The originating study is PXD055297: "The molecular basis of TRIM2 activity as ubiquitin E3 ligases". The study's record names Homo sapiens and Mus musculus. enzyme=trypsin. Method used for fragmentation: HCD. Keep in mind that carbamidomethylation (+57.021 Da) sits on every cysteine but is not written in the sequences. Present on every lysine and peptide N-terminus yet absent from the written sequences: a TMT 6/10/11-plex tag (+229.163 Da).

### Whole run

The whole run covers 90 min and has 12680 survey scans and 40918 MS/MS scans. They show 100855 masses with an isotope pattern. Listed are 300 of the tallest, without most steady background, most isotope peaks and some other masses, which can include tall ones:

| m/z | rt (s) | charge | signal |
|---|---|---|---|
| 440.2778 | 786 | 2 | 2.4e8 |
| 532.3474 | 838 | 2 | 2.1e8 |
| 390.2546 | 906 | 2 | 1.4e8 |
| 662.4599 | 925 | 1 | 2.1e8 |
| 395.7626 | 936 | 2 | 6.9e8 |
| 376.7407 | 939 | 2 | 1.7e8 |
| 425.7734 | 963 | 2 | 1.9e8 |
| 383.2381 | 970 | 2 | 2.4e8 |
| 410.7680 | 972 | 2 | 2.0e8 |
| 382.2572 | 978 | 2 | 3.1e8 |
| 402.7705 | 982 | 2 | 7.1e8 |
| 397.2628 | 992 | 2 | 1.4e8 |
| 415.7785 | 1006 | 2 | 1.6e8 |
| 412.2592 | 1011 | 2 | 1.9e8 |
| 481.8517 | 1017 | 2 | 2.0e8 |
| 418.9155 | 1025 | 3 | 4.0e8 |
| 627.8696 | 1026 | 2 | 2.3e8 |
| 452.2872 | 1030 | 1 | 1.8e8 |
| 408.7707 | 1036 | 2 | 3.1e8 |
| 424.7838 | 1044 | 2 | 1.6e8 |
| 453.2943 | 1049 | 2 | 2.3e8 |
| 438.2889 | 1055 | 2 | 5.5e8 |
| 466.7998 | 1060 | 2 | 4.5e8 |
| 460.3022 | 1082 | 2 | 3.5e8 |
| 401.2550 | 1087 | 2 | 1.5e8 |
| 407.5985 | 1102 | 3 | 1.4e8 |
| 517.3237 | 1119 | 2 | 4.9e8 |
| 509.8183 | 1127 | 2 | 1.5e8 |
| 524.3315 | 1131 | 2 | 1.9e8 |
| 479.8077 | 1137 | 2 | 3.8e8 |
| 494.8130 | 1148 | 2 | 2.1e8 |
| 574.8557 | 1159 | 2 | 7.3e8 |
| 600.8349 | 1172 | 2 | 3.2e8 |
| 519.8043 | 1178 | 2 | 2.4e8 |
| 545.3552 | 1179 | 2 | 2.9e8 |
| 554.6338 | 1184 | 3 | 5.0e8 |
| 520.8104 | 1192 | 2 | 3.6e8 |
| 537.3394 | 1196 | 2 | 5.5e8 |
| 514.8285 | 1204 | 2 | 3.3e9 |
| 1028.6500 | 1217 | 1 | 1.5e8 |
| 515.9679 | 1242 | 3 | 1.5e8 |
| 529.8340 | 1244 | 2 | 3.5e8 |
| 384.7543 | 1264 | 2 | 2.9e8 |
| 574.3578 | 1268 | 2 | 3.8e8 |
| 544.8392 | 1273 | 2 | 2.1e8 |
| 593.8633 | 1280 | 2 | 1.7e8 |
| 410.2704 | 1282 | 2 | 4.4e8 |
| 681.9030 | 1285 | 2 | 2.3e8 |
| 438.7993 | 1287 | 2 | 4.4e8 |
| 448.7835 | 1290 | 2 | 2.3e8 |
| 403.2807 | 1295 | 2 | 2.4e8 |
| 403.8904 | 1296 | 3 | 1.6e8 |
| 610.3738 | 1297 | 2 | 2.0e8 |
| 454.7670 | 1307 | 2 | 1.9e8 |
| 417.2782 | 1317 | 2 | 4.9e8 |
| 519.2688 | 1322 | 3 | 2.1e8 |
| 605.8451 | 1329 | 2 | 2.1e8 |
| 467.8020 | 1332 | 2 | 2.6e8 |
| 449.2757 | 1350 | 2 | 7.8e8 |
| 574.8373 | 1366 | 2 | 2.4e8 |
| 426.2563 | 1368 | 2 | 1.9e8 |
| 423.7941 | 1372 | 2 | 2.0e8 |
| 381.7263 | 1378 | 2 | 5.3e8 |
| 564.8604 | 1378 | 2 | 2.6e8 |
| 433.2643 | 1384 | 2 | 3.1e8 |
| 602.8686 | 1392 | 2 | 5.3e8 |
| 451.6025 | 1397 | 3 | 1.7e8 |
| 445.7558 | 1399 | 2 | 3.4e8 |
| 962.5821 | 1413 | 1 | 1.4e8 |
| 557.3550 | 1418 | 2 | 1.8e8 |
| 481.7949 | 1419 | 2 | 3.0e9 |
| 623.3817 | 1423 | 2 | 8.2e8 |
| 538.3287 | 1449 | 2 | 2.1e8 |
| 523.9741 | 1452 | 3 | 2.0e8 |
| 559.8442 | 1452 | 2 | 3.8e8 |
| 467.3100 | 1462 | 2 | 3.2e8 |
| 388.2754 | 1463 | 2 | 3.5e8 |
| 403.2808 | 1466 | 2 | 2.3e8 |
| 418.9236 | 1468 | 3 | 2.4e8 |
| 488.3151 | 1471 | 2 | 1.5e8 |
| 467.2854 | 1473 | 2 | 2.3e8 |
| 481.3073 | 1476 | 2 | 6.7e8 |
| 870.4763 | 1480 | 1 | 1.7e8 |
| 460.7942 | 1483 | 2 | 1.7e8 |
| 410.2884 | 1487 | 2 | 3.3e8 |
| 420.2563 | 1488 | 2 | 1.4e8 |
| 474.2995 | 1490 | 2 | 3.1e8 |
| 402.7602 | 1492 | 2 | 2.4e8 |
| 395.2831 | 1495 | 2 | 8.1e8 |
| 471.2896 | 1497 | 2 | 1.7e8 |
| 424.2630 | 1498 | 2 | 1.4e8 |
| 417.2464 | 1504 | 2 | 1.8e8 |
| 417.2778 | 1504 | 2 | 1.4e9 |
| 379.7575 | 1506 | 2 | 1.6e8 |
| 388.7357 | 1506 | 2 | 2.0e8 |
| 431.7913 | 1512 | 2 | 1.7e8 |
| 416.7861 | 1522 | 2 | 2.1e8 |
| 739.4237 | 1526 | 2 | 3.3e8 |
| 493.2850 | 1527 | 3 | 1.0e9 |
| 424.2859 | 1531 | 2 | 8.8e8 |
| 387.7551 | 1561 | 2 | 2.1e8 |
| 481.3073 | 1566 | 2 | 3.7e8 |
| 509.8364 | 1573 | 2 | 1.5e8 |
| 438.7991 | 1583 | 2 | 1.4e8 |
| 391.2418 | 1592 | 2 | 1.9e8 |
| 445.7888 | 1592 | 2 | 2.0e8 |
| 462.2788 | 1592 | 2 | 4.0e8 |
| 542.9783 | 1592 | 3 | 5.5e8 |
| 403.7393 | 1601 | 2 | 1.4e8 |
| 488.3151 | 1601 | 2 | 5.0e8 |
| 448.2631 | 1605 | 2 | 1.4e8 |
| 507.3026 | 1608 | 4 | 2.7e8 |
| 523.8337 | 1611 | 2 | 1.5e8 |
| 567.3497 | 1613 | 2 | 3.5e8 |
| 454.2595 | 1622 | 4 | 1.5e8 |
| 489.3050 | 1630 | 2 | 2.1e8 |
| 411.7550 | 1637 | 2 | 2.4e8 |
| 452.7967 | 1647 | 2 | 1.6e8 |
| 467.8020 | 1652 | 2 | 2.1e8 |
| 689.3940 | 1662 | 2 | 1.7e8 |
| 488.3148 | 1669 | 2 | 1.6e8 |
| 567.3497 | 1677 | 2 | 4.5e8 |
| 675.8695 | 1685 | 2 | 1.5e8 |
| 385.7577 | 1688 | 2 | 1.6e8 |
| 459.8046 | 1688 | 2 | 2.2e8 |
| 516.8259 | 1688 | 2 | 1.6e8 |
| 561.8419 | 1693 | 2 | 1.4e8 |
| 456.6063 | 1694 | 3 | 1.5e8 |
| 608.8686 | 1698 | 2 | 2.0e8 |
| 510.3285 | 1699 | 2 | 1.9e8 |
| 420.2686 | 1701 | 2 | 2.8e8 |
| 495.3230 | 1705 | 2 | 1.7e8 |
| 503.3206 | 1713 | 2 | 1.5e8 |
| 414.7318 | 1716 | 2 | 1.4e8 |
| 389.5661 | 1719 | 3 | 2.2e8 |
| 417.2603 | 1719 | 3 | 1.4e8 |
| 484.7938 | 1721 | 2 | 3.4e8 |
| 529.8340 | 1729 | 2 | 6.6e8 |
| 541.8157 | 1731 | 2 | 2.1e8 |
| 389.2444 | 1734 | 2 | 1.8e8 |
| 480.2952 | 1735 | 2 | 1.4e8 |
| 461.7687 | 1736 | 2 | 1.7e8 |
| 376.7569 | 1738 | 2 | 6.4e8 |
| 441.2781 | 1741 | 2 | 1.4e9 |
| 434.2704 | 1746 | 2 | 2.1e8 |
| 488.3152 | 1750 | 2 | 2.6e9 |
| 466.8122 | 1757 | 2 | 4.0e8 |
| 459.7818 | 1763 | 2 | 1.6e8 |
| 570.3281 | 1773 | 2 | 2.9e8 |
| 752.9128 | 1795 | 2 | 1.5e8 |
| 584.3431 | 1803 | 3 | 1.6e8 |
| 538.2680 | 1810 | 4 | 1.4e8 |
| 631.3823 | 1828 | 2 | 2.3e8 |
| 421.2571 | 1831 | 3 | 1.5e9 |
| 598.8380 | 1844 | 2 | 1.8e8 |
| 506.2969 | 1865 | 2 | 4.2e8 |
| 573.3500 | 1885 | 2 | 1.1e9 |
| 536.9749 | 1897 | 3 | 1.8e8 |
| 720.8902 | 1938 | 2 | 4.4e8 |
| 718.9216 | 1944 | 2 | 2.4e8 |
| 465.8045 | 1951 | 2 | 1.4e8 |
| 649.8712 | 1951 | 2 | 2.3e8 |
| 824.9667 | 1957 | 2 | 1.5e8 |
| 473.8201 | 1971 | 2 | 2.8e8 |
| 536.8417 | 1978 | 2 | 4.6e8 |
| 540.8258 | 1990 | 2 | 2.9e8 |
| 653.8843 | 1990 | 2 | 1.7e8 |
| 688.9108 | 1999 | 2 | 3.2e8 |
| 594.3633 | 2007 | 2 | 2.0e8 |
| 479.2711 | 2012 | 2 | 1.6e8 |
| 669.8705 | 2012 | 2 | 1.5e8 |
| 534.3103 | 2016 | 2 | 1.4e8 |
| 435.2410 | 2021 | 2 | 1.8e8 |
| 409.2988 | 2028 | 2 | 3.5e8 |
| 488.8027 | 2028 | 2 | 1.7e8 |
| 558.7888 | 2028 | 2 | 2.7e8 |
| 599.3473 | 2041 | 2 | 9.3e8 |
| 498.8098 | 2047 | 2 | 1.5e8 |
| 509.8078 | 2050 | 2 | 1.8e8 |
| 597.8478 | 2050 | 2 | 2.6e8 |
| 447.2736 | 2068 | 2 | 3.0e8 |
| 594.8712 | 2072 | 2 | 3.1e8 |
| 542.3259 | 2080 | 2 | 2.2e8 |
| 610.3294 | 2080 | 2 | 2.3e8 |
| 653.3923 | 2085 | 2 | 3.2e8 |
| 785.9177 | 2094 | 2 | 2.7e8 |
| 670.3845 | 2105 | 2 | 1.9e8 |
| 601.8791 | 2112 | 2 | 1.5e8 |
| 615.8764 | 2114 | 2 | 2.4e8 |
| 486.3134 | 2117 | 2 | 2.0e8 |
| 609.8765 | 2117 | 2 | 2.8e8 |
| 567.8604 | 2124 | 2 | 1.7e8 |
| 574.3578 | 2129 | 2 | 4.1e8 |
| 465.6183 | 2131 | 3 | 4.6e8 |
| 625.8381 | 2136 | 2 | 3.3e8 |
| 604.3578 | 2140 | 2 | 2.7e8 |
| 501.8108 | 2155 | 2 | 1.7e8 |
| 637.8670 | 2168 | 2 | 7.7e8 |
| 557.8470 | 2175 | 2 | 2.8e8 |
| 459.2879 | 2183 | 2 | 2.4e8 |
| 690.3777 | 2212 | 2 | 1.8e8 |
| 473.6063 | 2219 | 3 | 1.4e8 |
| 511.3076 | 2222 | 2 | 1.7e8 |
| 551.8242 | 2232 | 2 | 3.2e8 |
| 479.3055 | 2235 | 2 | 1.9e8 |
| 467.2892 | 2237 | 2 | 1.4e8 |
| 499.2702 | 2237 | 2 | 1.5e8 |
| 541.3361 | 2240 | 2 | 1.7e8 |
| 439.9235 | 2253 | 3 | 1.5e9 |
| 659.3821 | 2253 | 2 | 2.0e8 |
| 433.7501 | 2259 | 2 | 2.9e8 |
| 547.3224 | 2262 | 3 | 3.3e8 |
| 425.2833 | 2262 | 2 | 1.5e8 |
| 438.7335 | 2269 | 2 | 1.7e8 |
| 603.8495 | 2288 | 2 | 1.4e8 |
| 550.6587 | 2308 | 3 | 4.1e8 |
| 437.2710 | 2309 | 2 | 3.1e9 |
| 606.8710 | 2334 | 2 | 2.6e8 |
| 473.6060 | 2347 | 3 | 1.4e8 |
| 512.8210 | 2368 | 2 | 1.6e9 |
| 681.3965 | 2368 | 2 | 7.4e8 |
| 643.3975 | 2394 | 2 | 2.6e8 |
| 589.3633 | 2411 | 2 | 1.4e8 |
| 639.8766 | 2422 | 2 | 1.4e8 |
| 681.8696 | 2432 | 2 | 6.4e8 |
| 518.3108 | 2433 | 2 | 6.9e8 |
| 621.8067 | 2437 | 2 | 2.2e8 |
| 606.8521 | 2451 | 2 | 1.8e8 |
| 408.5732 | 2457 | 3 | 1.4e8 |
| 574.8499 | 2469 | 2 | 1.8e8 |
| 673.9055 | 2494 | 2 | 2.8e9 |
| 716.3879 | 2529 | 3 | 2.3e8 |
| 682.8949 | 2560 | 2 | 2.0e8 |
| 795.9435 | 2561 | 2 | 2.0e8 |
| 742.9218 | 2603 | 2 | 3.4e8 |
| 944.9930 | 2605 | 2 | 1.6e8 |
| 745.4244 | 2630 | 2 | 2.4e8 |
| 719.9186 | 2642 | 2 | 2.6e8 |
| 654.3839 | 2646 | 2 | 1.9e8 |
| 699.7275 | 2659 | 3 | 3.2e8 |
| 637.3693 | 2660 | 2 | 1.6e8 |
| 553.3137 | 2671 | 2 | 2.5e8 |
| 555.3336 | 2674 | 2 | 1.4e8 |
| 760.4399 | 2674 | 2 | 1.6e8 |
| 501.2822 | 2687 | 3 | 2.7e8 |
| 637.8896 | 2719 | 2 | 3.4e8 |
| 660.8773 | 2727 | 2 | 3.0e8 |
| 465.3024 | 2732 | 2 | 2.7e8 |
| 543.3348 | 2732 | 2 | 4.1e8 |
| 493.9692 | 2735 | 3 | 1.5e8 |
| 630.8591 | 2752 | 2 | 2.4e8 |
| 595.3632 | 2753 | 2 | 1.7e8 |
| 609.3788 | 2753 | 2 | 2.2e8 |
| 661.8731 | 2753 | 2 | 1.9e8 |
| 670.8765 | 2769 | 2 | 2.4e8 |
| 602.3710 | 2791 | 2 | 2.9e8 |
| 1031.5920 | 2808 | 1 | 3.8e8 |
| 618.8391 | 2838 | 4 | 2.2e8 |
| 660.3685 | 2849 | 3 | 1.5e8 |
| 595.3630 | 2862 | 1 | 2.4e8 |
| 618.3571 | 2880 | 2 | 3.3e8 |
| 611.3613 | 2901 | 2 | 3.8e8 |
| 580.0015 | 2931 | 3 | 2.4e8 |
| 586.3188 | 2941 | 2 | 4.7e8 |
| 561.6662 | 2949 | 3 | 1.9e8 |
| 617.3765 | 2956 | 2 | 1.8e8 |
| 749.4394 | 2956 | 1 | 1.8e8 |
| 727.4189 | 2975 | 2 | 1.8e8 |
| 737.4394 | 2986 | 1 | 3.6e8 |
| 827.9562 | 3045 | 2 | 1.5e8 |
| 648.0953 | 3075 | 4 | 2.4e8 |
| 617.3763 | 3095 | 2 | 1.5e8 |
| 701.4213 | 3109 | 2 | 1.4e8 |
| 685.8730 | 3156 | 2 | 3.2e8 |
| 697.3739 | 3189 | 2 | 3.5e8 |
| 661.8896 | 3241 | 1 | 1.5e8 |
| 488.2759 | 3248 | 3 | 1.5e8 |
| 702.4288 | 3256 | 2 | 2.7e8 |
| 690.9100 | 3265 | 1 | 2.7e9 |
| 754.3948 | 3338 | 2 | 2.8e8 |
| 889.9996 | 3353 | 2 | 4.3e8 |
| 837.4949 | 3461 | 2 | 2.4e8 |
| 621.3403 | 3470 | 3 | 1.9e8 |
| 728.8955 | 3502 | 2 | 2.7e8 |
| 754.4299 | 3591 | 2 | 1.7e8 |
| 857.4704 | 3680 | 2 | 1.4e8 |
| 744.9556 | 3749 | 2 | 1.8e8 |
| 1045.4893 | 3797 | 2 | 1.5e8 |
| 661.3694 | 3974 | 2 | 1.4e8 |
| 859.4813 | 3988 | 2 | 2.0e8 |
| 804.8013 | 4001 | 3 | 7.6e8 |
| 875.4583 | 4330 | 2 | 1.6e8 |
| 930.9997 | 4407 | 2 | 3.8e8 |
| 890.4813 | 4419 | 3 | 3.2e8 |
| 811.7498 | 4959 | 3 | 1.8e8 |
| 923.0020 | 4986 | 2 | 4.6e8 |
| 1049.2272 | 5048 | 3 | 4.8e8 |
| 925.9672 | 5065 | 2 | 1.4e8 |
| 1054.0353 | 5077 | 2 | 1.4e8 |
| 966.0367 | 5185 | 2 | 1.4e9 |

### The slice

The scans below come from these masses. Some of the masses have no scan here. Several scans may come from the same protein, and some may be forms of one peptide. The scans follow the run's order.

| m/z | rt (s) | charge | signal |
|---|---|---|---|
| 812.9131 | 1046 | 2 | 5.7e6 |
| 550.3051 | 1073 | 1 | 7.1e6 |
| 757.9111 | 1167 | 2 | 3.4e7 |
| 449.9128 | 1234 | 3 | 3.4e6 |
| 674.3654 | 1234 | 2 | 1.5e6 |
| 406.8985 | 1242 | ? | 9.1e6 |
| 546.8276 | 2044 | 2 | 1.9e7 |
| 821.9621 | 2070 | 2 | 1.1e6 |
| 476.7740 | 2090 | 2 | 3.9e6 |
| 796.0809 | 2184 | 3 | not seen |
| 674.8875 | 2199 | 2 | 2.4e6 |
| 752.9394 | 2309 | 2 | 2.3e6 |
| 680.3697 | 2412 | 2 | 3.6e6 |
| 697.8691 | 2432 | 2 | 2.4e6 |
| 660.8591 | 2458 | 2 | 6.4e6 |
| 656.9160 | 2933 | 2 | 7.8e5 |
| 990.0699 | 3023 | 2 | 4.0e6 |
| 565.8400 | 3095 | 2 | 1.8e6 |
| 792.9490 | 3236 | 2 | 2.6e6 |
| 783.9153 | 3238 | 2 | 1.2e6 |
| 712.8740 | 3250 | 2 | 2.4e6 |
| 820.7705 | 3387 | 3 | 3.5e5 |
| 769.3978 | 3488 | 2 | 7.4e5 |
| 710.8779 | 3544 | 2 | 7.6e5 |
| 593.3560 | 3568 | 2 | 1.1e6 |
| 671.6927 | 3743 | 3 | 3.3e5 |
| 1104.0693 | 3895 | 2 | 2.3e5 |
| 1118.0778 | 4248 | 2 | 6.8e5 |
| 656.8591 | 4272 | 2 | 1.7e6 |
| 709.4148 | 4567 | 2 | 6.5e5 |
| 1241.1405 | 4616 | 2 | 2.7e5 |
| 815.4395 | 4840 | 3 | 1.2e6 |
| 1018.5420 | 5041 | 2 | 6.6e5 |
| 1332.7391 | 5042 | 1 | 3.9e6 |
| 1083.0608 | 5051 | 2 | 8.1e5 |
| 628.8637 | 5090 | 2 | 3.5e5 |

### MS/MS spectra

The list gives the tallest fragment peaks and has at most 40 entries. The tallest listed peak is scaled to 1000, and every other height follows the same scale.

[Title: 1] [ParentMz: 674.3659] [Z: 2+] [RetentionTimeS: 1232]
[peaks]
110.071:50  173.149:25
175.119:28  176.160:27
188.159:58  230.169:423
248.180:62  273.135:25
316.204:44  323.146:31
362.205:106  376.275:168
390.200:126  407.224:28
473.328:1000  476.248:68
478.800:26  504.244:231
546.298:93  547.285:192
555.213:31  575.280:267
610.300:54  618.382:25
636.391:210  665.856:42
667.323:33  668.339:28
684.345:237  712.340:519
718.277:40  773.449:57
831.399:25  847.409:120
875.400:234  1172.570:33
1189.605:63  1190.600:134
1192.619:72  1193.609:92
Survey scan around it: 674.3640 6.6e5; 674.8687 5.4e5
ID: CNAHYPK (confidence 0.99)
Source protein: LIM and SH3 domain protein 1 (Lasp1, Q61792) (or a close relative)
Annotation: y1 376.275, y2 473.328, y3 636.391, y4 773.449, b1 390.200, b2 504.244, b3 575.280, b4 712.340, b5 875.400, y3-H2O 618.382, a1 362.205, a2 476.248, a3 547.285, a4 684.345, a5 847.409, prec-NH3 2+ 665.856, NAH internal 323.146, imm(H) 110.071, whole tag 230.169

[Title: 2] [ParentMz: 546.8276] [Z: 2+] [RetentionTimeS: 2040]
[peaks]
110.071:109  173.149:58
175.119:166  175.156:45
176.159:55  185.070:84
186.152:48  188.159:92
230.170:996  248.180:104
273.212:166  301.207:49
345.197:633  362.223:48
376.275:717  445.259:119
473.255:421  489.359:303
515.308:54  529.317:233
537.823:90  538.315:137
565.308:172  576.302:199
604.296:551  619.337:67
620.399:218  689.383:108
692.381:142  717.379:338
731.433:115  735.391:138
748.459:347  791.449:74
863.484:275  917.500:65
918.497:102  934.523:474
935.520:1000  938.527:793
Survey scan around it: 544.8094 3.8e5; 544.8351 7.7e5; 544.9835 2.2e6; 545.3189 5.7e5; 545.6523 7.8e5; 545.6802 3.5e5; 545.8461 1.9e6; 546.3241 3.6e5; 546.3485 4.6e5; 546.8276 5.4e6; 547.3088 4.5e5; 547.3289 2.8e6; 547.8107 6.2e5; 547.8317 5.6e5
ID: unassigned

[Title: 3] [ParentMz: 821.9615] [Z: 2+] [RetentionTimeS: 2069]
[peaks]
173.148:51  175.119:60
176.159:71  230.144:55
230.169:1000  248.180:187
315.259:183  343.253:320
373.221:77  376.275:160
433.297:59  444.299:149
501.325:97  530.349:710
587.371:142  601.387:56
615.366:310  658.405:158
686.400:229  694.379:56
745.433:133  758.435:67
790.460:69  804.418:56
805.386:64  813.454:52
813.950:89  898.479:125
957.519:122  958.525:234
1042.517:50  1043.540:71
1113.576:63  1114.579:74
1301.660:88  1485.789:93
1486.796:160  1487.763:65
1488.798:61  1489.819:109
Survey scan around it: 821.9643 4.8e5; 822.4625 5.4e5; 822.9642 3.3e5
ID: ITGNAPDSGAPGK (confidence 0.99)
Source protein: Brefeldin A-inhibited guanine nucleotide-exchange protein 2 (Arfgef2, A2A5R2)
Annotation: y1 376.275, y2 433.297, y3 530.349, y4 601.387, y5 658.405, y6 745.433, y6 2+ 373.221, y8 957.519, b1 343.253, b2 444.299, b3 501.325, b4 615.366, b5 686.400, b7 898.479, b9 1042.517, b10 1113.576, a1 315.259, a4 587.371, prec-NH3 2+ 813.454, whole tag 230.169, prec-NH3 2+ M+1 813.950, b10 M+1 1114.579

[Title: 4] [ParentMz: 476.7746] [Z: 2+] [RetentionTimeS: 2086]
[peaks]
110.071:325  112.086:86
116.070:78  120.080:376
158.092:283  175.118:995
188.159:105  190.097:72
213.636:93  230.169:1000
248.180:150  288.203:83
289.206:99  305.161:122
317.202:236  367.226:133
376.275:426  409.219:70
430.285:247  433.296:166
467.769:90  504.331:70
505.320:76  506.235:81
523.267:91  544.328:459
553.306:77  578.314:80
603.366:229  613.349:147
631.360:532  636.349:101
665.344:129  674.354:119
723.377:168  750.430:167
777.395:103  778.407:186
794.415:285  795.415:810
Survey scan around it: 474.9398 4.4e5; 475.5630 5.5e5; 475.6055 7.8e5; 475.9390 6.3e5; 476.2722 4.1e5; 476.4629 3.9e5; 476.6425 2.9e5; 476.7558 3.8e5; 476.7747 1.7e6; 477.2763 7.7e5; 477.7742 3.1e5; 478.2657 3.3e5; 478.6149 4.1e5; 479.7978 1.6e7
ID: TVGGSFR (confidence 0.85)
Source protein: LisH domain-containing protein ARMC9 (ARMC9, Q7Z3E5, Homo sapiens)
Annotation: y1 175.118, y3 409.219, b2 430.285, b4 544.328, b5 631.360, y1-NH3 158.092, y2-NH3 305.161, y5-NH3 506.235, b5-H2O 613.349, a5 603.366, prec-H2O 2+ 467.769, imm(R-NH3) 112.086, imm(F) 120.080, whole tag 230.169

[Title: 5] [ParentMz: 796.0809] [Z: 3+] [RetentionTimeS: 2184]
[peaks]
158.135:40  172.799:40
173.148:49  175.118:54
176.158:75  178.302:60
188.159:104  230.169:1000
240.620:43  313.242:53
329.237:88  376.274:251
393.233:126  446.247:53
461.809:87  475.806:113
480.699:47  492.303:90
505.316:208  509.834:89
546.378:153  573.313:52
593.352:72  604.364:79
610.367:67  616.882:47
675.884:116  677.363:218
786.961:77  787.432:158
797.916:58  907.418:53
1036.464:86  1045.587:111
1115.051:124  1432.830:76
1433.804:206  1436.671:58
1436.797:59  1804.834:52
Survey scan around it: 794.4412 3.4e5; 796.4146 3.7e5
ID: YVTKPTSDEDDGDEK (confidence 0.99)
Source protein: Ubiquitin carboxyl-terminal hydrolase 11 (Usp11, Q99K46)
Annotation: y1 376.274, y2 505.316, y4 677.363, y6 907.418, y7 1036.464, b1 393.233, b2 492.303, b3 593.352, b4 2+ 475.806, b8 2+ 675.884, b10 2+ 797.916, whole tag 230.169

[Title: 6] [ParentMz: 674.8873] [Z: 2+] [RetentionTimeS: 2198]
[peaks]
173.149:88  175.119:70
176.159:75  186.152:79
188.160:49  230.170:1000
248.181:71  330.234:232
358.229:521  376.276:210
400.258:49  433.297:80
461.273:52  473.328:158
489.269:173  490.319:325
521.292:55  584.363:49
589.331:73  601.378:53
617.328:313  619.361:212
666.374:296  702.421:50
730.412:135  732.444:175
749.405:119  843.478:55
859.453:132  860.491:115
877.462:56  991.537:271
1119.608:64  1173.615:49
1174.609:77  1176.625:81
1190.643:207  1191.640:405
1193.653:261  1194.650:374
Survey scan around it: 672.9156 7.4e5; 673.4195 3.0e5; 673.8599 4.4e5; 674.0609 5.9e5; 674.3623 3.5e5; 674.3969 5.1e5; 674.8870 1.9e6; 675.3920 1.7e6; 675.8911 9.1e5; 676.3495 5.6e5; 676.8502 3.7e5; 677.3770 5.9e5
ID: QMQLEGGK (confidence 0.99)
Source protein: Ribosome biogenesis protein SLX9 homolog (Slx9, P58468)
Annotation: y1 376.276, y2 433.297, y3 490.319, y4 619.361, y5 732.444, y7 991.537, b1 358.229, b2 489.269, b3 617.328, b4 730.412, b5 859.453, y6-NH3 843.478, a1 330.234, a2 461.273, a3 589.331, a4 702.421, prec-NH3 2+ 666.374, whole tag 230.170

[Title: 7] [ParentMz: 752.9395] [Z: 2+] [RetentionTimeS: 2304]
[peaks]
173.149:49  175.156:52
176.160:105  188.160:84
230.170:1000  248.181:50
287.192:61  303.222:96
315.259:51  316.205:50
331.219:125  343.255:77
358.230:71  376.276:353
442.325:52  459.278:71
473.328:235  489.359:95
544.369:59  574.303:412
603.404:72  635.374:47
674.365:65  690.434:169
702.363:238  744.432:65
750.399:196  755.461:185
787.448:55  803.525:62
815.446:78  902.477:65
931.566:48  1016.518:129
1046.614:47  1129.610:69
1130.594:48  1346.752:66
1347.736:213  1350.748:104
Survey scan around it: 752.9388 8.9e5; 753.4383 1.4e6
ID: TQDQISNIK (confidence 0.99)
Source protein: LIM and SH3 domain protein 1 (Lasp1, Q61792)
Annotation: y1 376.276, y2 489.359, y3 603.404, y4 690.434, y5 803.525, y6 931.566, y7 1046.614, b1 331.219, b2 459.278, b3 574.303, b4 702.363, b5 815.446, b6 902.477, b7 1016.518, b8 1129.610, a1 303.222, a4 674.365, a5 787.448, prec-NH3 2+ 744.432, whole tag 230.170

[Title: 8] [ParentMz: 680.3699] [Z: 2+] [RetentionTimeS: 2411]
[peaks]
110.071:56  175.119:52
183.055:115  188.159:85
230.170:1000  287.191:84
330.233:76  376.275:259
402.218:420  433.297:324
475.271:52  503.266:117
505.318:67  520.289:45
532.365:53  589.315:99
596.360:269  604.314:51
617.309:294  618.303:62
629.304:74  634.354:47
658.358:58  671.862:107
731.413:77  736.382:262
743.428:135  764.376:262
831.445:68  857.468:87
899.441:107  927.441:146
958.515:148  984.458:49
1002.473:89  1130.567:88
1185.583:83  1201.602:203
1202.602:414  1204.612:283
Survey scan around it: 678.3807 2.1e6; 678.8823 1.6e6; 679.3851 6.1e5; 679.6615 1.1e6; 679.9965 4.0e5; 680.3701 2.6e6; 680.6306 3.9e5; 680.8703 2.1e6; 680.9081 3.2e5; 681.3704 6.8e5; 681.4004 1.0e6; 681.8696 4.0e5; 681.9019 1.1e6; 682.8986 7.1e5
ID: GDTNFYGK (confidence 0.99)
Source protein: Methylmalonate-semialdehyde/malonate-semialdehyde dehydrogenase [acylating], mitochondrial (Aldh6a1, Q9EQ20)
Annotation: y1 376.275, y2 433.297, y3 596.360, y4 743.428, y5 857.468, y6 958.515, b1 287.191, b2 402.218, b3 503.266, b4 617.309, b5 764.376, b6 927.441, b7 984.458, a3 475.271, a4 589.315, a5 736.382, a6 899.441, whole tag 230.170

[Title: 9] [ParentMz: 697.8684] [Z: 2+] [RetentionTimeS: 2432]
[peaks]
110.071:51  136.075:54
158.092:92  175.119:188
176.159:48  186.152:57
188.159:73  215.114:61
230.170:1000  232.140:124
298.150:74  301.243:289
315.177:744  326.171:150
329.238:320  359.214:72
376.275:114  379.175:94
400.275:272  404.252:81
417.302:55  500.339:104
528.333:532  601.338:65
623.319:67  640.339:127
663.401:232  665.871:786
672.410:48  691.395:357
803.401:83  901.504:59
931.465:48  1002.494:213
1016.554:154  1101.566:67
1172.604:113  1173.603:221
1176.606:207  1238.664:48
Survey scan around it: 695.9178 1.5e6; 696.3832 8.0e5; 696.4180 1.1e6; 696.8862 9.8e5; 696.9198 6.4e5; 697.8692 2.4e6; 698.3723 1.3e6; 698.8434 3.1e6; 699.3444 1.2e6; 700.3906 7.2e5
ID: VAQYPLDM(+15.99)GR (confidence 0.99)
Source protein: SNW domain-containing protein 1 (Snw1, Q9CSN1)
Annotation: y1 175.119, y2 232.140, y3 379.175, b1 329.238, b2 400.275, b3 528.333, b4 691.395, b7 1016.554, y1-NH3 158.092, y2-NH3 215.114, y3-CH4SO 315.177, y6-CH4SO 640.339, y7-CH4SO 803.401, y8-CH4SO 931.465, y9-CH4SO 1002.494, a1 301.243, a3 500.339, a4 663.401, prec-CH4SO 2+ 665.871, PLD internal 326.171, imm(Y) 136.075, whole tag 230.170

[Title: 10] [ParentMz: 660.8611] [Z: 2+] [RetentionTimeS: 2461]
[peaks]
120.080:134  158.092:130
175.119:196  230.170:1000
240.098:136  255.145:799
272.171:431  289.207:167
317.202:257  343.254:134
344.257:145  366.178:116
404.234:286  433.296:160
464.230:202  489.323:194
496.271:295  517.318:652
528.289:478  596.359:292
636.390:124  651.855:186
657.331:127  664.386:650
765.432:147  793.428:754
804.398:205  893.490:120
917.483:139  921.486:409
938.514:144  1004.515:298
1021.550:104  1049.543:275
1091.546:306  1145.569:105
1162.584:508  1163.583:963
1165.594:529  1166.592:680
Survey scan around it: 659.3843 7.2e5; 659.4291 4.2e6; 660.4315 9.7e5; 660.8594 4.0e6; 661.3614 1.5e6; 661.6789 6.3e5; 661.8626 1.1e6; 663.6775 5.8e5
ID: SSLFEQQPR (confidence 0.99)
Source protein: Pre-mRNA-splicing factor ATP-dependent RNA helicase DHX16 (DHX16, O60231, Homo sapiens)
Annotation: y1 175.119, y2 272.171, y4 528.289, y5 657.331, y6 804.398, y7 917.483, y8 1004.515, b1 317.202, b2 404.234, b3 517.318, b4 664.386, b5 793.428, b6 921.486, b7 1049.543, y1-NH3 158.092, y2-NH3 255.145, a1 289.207, a3 489.323, a4 636.390, a5 765.432, a6 893.490, a7 1021.550, prec-H2O 2+ 651.855, imm(F) 120.080, whole tag 230.170

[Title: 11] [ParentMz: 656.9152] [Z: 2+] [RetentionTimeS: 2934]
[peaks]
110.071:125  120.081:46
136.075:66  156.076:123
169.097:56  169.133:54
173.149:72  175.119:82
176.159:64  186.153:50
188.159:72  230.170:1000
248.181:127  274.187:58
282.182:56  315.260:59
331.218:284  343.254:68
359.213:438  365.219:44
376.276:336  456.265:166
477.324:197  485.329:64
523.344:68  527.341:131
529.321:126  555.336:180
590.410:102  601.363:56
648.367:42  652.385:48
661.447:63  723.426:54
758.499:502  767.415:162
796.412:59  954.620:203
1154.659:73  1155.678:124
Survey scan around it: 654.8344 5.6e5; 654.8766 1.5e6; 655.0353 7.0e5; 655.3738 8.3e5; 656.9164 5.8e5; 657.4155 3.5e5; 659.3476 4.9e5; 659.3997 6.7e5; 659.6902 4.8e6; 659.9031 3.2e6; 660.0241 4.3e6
ID: EPVPAITK (confidence 0.99)
Source protein: Teashirt homolog 1 (Tshz1, Q5DTH5)
Annotation: y1 376.276, y2 477.324, y3 590.410, y4 661.447, y5 758.499, y7 954.620, b1 359.213, b2 456.265, b3 555.336, b4 652.385, b5 723.426, a1 331.218, a3 527.341, PA internal 169.097, PAI internal 282.182, PVPA internal 365.219, whole tag 230.170

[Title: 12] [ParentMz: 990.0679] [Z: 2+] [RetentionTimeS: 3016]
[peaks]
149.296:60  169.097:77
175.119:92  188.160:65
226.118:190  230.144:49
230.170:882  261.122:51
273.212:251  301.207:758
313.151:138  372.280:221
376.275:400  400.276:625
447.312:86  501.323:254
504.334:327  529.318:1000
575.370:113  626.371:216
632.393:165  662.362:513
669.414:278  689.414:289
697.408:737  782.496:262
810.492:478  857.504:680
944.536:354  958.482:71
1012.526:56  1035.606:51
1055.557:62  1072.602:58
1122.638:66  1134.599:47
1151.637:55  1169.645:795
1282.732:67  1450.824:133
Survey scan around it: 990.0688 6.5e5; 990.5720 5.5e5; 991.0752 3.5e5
ID: AVEPALPQSPAGGAGAK (confidence 0.99)
Source protein: Ribosome biogenesis protein SLX9 homolog (Slx9, P58468)
Annotation: y1 376.275, y2 447.312, y3 504.334, y4 575.370, y5 632.393, y6 689.414, y8 857.504, y9 944.536, y10 1072.602, y11 1169.645, y12 1282.732, y14 1450.824, b1 301.207, b2 400.276, b3 529.318, b4 626.371, b5 697.408, b6 810.492, b8 1035.606, b9 1122.638, y11-H2O 1151.637, a1 273.212, a2 372.280, a3 501.323, a5 669.414, a6 782.496, PA internal 169.097, PQ internal 226.118, PQS internal 313.151, whole tag 230.170

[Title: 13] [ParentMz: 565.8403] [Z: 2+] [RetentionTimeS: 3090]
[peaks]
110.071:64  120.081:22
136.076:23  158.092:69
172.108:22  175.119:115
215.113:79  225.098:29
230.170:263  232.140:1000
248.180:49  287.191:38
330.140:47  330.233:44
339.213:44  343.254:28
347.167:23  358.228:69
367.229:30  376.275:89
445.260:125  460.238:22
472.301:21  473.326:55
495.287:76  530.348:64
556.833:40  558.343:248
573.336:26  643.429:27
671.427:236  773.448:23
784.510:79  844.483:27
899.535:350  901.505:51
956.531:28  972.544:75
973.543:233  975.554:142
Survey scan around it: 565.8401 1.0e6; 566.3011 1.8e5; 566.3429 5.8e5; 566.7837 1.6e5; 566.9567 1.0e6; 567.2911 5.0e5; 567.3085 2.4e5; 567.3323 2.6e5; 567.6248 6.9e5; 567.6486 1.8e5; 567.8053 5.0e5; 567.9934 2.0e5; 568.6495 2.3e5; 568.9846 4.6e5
ID: GASILLDGR (confidence 0.99)
Source protein: Methylmalonate-semialdehyde/malonate-semialdehyde dehydrogenase [acylating], mitochondrial (Aldh6a1, Q9EQ20)
Annotation: y1 175.119, y2 232.140, y3 347.167, y5 573.336, y7 773.448, y8 844.483, b1 287.191, b2 358.228, b3 445.260, b4 558.343, b5 671.427, b6 784.510, b7 899.535, y1-NH3 158.092, y2-NH3 215.113, y3-NH3 330.140, a2 330.233, a4 530.348, a5 643.429, prec-H2O 2+ 556.833, whole tag 230.170

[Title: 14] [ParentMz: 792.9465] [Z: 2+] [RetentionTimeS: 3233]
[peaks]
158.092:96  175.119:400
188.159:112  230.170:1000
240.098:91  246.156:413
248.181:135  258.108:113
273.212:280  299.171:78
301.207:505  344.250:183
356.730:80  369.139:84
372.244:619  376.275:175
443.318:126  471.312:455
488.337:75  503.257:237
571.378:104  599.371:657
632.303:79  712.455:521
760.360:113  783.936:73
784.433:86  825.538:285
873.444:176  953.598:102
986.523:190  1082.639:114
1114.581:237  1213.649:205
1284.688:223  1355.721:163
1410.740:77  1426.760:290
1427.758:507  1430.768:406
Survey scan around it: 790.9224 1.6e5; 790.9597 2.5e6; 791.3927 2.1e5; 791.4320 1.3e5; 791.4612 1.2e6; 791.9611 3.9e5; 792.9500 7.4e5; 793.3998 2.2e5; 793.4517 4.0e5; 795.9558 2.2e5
ID: AAVQLLQEQEAR (confidence 0.99)
Source protein: Rho guanine nucleotide exchange factor 40 (Arhgef40, Q3UPH7)
Annotation: y1 175.119, y2 246.156, y4 503.257, y5 632.303, y6 760.360, y7 873.444, y8 986.523, y9 1114.581, y10 1213.649, y11 1284.688, b1 301.207, b2 372.244, b3 471.312, b4 599.371, b5 712.455, b6 825.538, b7 953.598, b8 1082.639, y1-NH3 158.092, a1 273.212, a2 344.250, a3 443.318, a4 571.378, prec-H2O 2+ 783.936, prec-NH3 2+ 784.433, QE-H2O internal 240.098, QE internal 258.108, AVQ internal 299.171, whole tag 230.170

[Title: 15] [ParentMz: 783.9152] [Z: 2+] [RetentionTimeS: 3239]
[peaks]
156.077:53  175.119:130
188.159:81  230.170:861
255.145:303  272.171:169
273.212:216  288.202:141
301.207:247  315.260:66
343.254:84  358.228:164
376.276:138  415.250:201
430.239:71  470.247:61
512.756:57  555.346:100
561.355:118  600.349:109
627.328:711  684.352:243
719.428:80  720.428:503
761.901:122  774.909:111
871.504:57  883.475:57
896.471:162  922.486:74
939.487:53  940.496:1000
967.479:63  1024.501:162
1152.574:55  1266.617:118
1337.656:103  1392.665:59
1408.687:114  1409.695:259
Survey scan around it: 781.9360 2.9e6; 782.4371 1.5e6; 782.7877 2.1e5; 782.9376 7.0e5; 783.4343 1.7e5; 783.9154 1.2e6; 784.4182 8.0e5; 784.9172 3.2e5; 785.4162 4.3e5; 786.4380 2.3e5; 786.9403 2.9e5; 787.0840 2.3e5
ID: AGGPDGPWGIGTPR (confidence 0.99)
Source protein: Rho guanine nucleotide exchange factor 40 (Arhgef40, Q3UPH7)
Annotation: y1 175.119, y2 272.171, y4 430.239, y6 600.349, y8 883.475, y9 940.496, y11 1152.574, y13 1266.617, b1 301.207, b2 358.228, b3 415.250, b5 627.328, b6 684.352, b8 967.479, b9 1024.501, y2-NH3 255.145, y9-H2O 922.486, a1 273.212, a8 939.487, prec-H2O 2+ 774.909, whole tag 230.170

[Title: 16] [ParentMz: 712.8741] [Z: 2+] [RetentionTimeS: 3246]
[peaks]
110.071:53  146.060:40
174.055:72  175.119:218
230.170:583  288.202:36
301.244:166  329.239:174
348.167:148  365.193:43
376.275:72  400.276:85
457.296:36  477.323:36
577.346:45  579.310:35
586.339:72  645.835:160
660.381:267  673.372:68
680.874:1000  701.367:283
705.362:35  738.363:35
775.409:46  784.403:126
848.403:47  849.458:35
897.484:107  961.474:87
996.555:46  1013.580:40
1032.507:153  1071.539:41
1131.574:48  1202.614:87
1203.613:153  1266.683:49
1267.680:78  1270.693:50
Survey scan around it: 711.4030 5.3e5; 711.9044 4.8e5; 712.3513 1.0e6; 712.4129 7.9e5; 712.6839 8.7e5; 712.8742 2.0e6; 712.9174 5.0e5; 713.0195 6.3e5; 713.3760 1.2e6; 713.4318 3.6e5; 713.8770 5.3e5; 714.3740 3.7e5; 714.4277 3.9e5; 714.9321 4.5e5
ID: VAGEDM(+15.99)LVW(+3.99)R (confidence 0.90)
Source protein: LEM domain-containing protein 2 (Lemd2, Q6DVA0)
Annotation: y1 175.119, y2 365.193, y4 577.346, b1 329.239, b2 400.276, b3 457.296, b4 586.339, b5 701.367, b6 848.403, y2-NH3 348.167, y5-CH4SO 660.381, y6-CH4SO 775.409, y8-CH4SO 961.474, y9-CH4SO 1032.507, b6-CH4SO 784.403, b7-CH4SO 897.484, b8-CH4SO 996.555, a1 301.244, a5 673.372, prec-CH4SO 2+ 680.874, whole tag 230.170

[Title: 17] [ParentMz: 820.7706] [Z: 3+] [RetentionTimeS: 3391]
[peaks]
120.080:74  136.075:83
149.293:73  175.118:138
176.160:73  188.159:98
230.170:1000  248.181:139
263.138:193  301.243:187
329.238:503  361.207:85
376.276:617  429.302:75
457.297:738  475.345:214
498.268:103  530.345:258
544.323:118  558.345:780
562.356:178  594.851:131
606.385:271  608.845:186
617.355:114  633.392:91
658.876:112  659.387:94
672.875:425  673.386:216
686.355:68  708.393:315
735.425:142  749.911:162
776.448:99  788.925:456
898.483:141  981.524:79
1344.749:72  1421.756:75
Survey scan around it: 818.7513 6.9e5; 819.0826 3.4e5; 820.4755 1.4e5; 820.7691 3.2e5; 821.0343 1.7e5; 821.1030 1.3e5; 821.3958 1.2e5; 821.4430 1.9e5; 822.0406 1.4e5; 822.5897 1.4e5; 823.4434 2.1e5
ID: KLEEEEQAM(+15.99)YEMVK (confidence 0.99)
Source protein: LEM domain-containing protein 2 (Lemd2, Q6DVA0)
Annotation: y1 376.276, y2 475.345, y3 606.385, y4 735.425, y5 898.483, b5 2+ 544.323, b6 2+ 608.845, b7 1344.749, b7 2+ 672.875, b8 2+ 708.393, y6-CH4SO 981.524, imm(Y) 136.075, whole tag 230.170

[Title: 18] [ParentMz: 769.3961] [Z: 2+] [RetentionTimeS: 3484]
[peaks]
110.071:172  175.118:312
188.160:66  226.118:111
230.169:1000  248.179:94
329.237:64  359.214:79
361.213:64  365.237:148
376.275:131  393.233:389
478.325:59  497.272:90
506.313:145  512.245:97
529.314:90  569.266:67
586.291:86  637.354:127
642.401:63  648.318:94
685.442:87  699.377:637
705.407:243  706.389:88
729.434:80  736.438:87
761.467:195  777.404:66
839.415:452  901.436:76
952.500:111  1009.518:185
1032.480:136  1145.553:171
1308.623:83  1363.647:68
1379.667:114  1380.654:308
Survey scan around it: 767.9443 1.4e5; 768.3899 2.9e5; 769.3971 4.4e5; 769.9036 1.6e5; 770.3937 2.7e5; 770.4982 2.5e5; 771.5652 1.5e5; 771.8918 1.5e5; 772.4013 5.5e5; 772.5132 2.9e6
ID: YIMSDLGPQER (confidence 0.99)
Source protein: Teashirt homolog 1 (Tshz1, Q5DTH5)
Annotation: y1 175.118, y5 586.291, y6 699.377, y8 901.436, y9 1032.480, y10 1145.553, b1 393.233, b2 506.313, b3 637.354, b5 839.415, b6 952.500, b7 1009.518, y4-NH3 512.245, y5-NH3 569.266, a1 365.237, a2 478.325, PQ internal 226.118, whole tag 230.169

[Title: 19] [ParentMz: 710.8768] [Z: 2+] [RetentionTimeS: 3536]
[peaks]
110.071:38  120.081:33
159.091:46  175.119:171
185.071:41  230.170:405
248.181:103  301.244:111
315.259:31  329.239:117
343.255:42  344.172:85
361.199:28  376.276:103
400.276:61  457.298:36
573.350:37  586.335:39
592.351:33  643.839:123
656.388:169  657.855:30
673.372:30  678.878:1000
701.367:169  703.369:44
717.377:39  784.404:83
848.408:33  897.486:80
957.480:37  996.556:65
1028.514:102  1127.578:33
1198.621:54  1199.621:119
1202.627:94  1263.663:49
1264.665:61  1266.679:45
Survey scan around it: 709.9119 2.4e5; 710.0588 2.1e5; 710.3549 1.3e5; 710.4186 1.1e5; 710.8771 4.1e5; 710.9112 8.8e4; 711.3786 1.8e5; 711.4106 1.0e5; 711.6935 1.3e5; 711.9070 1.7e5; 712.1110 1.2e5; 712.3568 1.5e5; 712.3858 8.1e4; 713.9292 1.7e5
Relative to scan 16, this peptide measures about 3.99 Da lighter. Recurring here: that scan's b1, b2, b3, b4, b5, b6 and y1. Moved by the same mass: that scan's y2 to 361.199, y4 to 573.350.
ID: VAGEDM(+15.99)LVWR (confidence 0.99)
Source protein: LEM domain-containing protein 2 (Lemd2, Q6DVA0)
Annotation: y1 175.119, y2 361.199, y4 573.350, b1 329.239, b2 400.276, b3 457.298, b4 586.335, b5 701.367, b6 848.408, y2-NH3 344.172, y5-CH4SO 656.388, y5-NH3 703.369, y8-CH4SO 957.480, y9-CH4SO 1028.514, b6-CH4SO 784.404, b7-CH4SO 897.486, b8-CH4SO 996.556, a1 301.244, a5 673.372, prec-CH4SO 2+ 678.878, imm(W) 159.091, whole tag 230.170

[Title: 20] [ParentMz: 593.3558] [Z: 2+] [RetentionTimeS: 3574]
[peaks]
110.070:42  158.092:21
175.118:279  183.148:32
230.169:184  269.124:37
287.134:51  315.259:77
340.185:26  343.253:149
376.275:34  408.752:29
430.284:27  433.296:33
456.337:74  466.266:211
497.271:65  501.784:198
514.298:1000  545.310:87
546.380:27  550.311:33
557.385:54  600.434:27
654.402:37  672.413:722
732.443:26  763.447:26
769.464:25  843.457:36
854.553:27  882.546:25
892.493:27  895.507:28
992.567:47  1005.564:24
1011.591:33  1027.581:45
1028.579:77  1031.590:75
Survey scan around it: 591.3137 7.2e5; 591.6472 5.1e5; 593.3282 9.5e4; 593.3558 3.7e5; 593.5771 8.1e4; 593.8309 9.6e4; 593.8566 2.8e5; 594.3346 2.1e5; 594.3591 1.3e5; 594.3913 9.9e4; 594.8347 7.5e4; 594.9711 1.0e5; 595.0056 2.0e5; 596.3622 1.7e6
ID: LLTDPIER (confidence 0.99)
Source protein: Golgin subfamily A member 7 (Golga7, Q91W53)
Annotation: y1 175.118, y4 514.298, y7 843.457, b1 343.253, b2 456.337, b3 557.385, b4 672.413, b5 769.464, b6 882.546, b7 1011.591, y1-NH3 158.092, y2-NH3 287.134, y4-NH3 497.271, b4-H2O 654.402, a1 315.259, a6 854.553, PIE internal 340.185, whole tag 230.169

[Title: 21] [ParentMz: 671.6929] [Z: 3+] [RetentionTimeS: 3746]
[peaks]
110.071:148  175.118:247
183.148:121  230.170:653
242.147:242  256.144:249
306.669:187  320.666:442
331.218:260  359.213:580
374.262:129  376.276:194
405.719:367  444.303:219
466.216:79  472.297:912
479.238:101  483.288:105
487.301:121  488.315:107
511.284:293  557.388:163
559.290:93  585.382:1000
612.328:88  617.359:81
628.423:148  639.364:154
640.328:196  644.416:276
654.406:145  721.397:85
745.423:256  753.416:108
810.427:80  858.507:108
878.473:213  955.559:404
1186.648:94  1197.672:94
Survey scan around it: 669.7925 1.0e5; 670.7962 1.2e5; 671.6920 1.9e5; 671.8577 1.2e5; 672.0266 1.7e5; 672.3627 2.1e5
ID: SGHELGM(+15.99)TPLQELSLR (confidence 0.99)
Source protein: Brefeldin A-inhibited guanine nucleotide-exchange protein 2 (Arfgef2, A2A5R2)
Annotation: y1 175.118, y4 488.315, y5 617.359, y6 745.423, y7 858.507, y8 955.559, b3 511.284, b3 2+ 256.144, b4 640.328, b4 2+ 320.666, b5 753.416, b6 810.427, b6 2+ 405.719, b7 2+ 479.238, a3 483.288, a4 612.328, imm(H) 110.071, whole tag 230.170

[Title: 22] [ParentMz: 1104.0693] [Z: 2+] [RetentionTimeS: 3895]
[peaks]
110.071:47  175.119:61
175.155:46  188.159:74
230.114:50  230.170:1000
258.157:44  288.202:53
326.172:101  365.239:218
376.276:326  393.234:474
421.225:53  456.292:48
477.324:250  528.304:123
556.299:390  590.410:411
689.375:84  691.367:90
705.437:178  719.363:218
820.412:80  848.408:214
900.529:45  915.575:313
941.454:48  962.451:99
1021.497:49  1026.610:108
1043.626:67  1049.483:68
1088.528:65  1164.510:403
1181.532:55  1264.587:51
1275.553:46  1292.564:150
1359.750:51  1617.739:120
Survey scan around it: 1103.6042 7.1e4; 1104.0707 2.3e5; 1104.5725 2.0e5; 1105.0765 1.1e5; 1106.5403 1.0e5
ID: YYYENSDQPIDLTK (confidence 0.99)
Source protein: Teashirt homolog 1 (Tshz1, Q5DTH5)
Annotation: y1 376.276, y2 477.324, y3 590.410, y4 705.437, y6 915.575, y7 1043.626, y10 1359.750, b1 393.234, b2 556.299, b3 719.363, b4 848.408, b5 962.451, b6 1049.483, b7 1164.510, b8 1292.564, b11 1617.739, y7-NH3 1026.610, b8-NH3 1275.553, a1 365.239, a2 528.304, a3 691.367, a4 820.412, PID internal 326.172, whole tag 230.170

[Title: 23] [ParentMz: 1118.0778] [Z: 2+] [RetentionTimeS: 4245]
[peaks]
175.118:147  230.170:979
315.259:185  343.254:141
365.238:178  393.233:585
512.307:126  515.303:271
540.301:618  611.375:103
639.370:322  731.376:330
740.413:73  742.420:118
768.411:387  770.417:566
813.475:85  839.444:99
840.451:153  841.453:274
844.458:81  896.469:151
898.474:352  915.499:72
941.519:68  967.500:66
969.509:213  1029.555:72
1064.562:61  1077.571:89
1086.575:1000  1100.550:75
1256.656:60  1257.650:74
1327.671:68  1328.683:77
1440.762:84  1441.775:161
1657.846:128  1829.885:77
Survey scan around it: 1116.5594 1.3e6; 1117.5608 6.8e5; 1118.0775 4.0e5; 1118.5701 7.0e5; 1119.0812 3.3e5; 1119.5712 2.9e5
ID: IGDTDLAGM(+15.99)SSEQVAQVLR (confidence 0.90)
Source protein: Multiple PDZ domain protein (Mpdz, Q8VBX6)
Annotation: y1 175.118, b1 343.254, b3 515.303, b5 731.376, b6 844.458, b7 915.499, y12-CH4SO 1256.656, a1 315.259, whole tag 230.170, y12-CH4SO M+1 1257.650

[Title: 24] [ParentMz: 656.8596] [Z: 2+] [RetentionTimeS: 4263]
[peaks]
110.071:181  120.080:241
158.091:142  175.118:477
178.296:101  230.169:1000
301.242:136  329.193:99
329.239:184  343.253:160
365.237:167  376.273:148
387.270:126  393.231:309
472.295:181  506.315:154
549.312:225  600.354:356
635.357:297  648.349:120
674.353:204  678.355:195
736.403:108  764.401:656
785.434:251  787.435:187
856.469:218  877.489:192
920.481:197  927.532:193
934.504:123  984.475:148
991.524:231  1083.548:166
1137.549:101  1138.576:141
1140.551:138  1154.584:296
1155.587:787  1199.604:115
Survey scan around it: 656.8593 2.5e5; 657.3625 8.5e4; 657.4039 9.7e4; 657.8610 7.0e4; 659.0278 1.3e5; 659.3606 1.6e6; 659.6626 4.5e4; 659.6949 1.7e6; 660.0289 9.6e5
ID: YLEELNFR (confidence 0.99)
Source protein: Ubiquitin carboxyl-terminal hydrolase 11 (Usp11, Q99K46)
Annotation: y1 175.118, y4 549.312, y5 678.355, y7 920.481, b1 393.231, b2 506.315, b3 635.357, b4 764.401, b5 877.489, b6 991.524, y1-NH3 158.091, a1 365.237, a4 736.403, prec-NH3 2+ 648.349, imm(F) 120.080, whole tag 230.169

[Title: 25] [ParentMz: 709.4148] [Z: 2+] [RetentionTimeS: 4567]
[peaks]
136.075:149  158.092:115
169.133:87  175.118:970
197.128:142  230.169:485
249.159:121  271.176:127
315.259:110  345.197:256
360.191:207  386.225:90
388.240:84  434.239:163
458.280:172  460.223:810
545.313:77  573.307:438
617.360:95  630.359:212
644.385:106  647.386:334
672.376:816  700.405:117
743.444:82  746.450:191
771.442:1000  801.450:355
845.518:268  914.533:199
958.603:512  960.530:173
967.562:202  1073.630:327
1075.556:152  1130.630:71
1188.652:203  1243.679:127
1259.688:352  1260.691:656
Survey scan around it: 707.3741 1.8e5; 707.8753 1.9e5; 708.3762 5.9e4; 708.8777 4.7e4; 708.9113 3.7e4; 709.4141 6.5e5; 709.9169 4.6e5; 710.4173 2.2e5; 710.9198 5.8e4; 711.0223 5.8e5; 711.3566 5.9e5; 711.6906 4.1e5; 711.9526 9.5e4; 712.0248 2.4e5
ID: DDIVVPVYLR (confidence 0.99)
Source protein: Ubiquitin carboxyl-terminal hydrolase 11 (Usp11, Q99K46)
Annotation: y1 175.118, y5 647.386, y6 746.450, y7 845.518, y8 958.603, y9 1073.630, b1 345.197, b2 460.223, b3 573.307, b4 672.376, b5 771.442, b7 967.562, b8 1130.630, y1-NH3 158.092, y2-NH3 271.176, y3-NH3 434.239, y5-NH3 630.359, a3 545.313, a4 644.385, a5 743.444, prec-H2O 2+ 700.405, VP-CO internal 169.133, VP internal 197.128, PVY internal 360.191, imm(Y) 136.075, whole tag 230.169

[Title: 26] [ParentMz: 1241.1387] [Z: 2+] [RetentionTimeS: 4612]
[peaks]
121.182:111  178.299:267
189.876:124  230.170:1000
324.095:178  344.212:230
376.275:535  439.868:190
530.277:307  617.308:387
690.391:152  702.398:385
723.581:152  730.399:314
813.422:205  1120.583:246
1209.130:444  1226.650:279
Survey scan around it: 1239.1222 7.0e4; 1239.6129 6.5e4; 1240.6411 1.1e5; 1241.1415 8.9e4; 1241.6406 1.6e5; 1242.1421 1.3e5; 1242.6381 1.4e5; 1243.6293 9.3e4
ID: NGESIM(+15.99)VELAAGPFENAEK selected as M+1 (confidence 0.90)
Source protein: Signal peptide peptidase-like 2A (Sppl2a, Q9JJF9)
Annotation: y1 376.275, y4 690.391, y8 1120.583, b1 344.212, b3 530.277, b4 617.308, b5 730.399, a5 702.398, whole tag 230.170

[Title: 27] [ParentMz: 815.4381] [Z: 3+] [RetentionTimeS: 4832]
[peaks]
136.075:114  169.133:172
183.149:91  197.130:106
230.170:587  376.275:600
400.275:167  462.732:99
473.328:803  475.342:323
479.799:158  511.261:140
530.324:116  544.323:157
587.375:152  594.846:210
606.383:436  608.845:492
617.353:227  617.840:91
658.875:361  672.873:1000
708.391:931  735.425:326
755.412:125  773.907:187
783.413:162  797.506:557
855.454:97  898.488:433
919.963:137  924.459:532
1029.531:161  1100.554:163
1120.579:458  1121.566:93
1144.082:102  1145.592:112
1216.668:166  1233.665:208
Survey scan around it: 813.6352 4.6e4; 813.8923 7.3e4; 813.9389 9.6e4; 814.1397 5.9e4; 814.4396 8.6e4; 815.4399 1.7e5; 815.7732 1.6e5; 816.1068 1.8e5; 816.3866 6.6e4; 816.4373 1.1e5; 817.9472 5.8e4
Against scan 17, the neutral mass is about 16.00 Da lighter. Recurring here: that scan's b6 2+, b7 2+, b8 2+, y1, y2, y3, y4 and y5.
ID: KLEEEEQAMYEMVK (confidence 0.99)
Source protein: LEM domain-containing protein 2 (Lemd2, Q6DVA0)
Annotation: y1 376.275, y2 475.342, y3 606.383, y4 735.425, y5 898.488, y6 1029.531, y7 1100.554, b4 2+ 479.799, b5 2+ 544.323, b6 1216.668, b6 2+ 608.845, b7 2+ 672.873, b8 2+ 708.391, b9 2+ 773.907, b11 2+ 919.963, imm(Y) 136.075, whole tag 230.170

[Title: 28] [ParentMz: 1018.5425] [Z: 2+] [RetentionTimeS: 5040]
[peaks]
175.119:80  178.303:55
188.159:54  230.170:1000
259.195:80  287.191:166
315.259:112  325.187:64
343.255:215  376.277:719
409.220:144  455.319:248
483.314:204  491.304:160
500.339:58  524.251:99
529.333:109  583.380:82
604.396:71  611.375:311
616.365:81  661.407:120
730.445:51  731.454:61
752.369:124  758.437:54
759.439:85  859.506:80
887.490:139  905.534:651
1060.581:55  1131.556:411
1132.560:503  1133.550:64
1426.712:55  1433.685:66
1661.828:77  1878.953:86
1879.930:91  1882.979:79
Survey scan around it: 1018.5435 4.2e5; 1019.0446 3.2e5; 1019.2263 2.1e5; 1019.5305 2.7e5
ID: GPVQFEEDPFGLDK (confidence 0.99)
Source protein: SNW domain-containing protein 1 (Snw1, Q9CSN1)
Annotation: y1 376.277, y2 491.304, y3 604.396, y4 661.407, y6 905.534, b1 287.191, b3 483.314, b4 611.375, b5 758.437, b6 887.490, b8 1131.556, a1 259.195, a3 455.319, a4 583.380, a5 730.445, PVQ internal 325.187, whole tag 230.170, b8 M+1 1132.560

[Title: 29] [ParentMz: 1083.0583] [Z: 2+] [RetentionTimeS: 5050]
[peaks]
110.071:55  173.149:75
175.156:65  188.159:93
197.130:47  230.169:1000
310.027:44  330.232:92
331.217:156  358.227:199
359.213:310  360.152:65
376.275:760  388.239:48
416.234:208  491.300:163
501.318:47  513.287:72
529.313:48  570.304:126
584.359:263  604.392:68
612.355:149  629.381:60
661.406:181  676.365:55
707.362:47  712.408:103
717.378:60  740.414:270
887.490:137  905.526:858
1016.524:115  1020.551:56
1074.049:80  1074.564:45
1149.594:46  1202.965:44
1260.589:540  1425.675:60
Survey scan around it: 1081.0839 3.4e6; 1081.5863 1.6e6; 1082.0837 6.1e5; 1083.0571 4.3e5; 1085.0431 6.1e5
Against scan 28, the neutral mass is about 129.03 Da heavier. Shared peaks include that scan's y1, y2, y3, y4 and y6. Moved by the same mass: scan 28's b1 to 416.234 (b2 here), b3 to 612.355 (b4 here), b4 to 740.414 (b5 here), b6 to 1016.524 (b7 here), b8 to 1260.589 (b9 here).
ID: EGPVQFEEDPFGLDK (confidence 0.99)
Source protein: SNW domain-containing protein 1 (Snw1, Q9CSN1)
Annotation: y1 376.275, y2 491.300, y3 604.392, y4 661.406, y6 905.526, y7 1020.551, y8 1149.594, b1 359.213, b2 416.234, b3 513.287, b4 612.355, b5 740.414, b6 887.490, b7 1016.524, b9 1260.589, a1 331.217, a2 388.239, a4 584.359, prec-H2O 2+ 1074.049, PV internal 197.130, DPF internal 360.152, whole tag 230.169

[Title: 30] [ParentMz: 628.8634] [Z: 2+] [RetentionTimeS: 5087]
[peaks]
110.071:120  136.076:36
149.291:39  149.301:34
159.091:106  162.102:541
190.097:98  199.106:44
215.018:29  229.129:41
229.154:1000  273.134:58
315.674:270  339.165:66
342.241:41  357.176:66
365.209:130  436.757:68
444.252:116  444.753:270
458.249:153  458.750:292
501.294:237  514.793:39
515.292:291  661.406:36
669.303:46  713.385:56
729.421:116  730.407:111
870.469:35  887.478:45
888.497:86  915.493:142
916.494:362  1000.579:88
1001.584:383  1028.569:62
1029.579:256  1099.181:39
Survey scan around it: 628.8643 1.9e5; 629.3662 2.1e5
ID: no peptide assigned

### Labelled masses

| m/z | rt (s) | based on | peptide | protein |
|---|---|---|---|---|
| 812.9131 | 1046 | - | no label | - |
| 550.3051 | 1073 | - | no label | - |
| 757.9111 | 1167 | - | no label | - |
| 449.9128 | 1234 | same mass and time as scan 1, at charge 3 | CNAHYPK | Lasp1 (or a close relative) |
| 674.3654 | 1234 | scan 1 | CNAHYPK | Lasp1 (or a close relative) |
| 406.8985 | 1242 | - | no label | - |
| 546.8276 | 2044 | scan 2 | no label | - |
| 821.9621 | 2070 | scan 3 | ITGNAPDSGAPGK | Arfgef2 |
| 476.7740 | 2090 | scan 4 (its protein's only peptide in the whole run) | TVGGSFR | ARMC9 (rests on one peptide) |
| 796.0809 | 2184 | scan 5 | YVTKPTSDEDDGDEK | Usp11 |
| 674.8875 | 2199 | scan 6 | QMQLEGGK | Slx9 |
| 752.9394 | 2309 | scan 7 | TQDQISNIK | Lasp1 |
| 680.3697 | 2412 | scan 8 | GDTNFYGK | Aldh6a1 |
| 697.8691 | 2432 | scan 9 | VAQYPLDM(+15.99)GR | Snw1 |
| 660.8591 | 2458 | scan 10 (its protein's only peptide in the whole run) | SSLFEQQPR | DHX16 (rests on one peptide) |
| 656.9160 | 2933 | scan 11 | EPVPAITK | Tshz1 |
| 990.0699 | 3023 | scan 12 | AVEPALPQSPAGGAGAK | Slx9 |
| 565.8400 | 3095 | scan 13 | GASILLDGR | Aldh6a1 |
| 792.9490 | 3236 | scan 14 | AAVQLLQEQEAR | Arhgef40 |
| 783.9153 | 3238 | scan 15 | AGGPDGPWGIGTPR | Arhgef40 |
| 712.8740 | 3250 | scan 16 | VAGEDM(+15.99)LVW(+3.99)R | Lemd2 |
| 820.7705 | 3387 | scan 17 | KLEEEEQAM(+15.99)YEMVK | Lemd2 |
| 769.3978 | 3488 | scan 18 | YIMSDLGPQER | Tshz1 |
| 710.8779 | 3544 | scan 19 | VAGEDM(+15.99)LVWR | Lemd2 |
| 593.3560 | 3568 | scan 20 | LLTDPIER | Golga7 |
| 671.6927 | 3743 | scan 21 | SGHELGM(+15.99)TPLQELSLR | Arfgef2 |
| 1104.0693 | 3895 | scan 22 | YYYENSDQPIDLTK | Tshz1 |
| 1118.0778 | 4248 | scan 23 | IGDTDLAGM(+15.99)SSEQVAQVLR | Mpdz |
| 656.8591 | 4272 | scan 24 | YLEELNFR | Usp11 |
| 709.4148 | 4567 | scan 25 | DDIVVPVYLR | Usp11 |
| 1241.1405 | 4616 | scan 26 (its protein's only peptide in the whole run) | NGESIM(+15.99)VELAAGPFENAEK selected as M+1 | Sppl2a (rests on one peptide) |
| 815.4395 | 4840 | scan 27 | KLEEEEQAMYEMVK | Lemd2 |
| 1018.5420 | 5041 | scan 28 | GPVQFEEDPFGLDK | Snw1 |
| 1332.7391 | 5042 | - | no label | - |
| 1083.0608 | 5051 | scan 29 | EGPVQFEEDPFGLDK | Snw1 |
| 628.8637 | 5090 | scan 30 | no label | - |

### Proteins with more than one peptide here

- Scans 1 and 7: 2 peptides of LIM and SH3 domain protein 1 (Lasp1, Q61792). These scans cover residues 53-59 and 113-121 of its 263 residues. 1 of the peptides could also come from a close relative.
- Scans 3 and 21: 2 peptides of Brefeldin A-inhibited guanine nucleotide-exchange protein 2 (Arfgef2, A2A5R2). These scans cover residues 100-112 and 552-567 of its 1792 residues.
- Scans 5, 24 and 25: 3 peptides of Ubiquitin carboxyl-terminal hydrolase 11 (Usp11, Q99K46). These scans cover residues 290-297, 534-543 and 590-604 of its 921 residues.
- Scans 6 and 12: 2 peptides of Ribosome biogenesis protein SLX9 homolog (Slx9, P58468). These scans cover residues 30-46 and 210-217 of its 219 residues.
- Scans 8 and 13: 2 peptides of Methylmalonate-semialdehyde/malonate-semialdehyde dehydrogenase [acylating], mitochondrial (Aldh6a1, Q9EQ20). These scans cover residues 378-386 and 493-500 of its 535 residues.
- Scans 9, 28 and 29: 3 peptides of SNW domain-containing protein 1 (Snw1, Q9CSN1). These scans cover residues 69-78 and 489-503 of its 536 residues.
- Scans 11, 18 and 22: 3 peptides of Teashirt homolog 1 (Tshz1, Q5DTH5). These scans cover residues 339-346, 807-820 and 922-932 of its 1084 residues.
- Scans 14 and 15: 2 peptides of Rho guanine nucleotide exchange factor 40 (Arhgef40, Q3UPH7). These scans cover residues 1061-1074 and 1236-1247 of its 1517 residues.
- Scans 16, 17, 19 and 27: 2 peptides of LEM domain-containing protein 2 (Lemd2, Q6DVA0). These scans cover residues 411-424 and 490-499 of its 511 residues.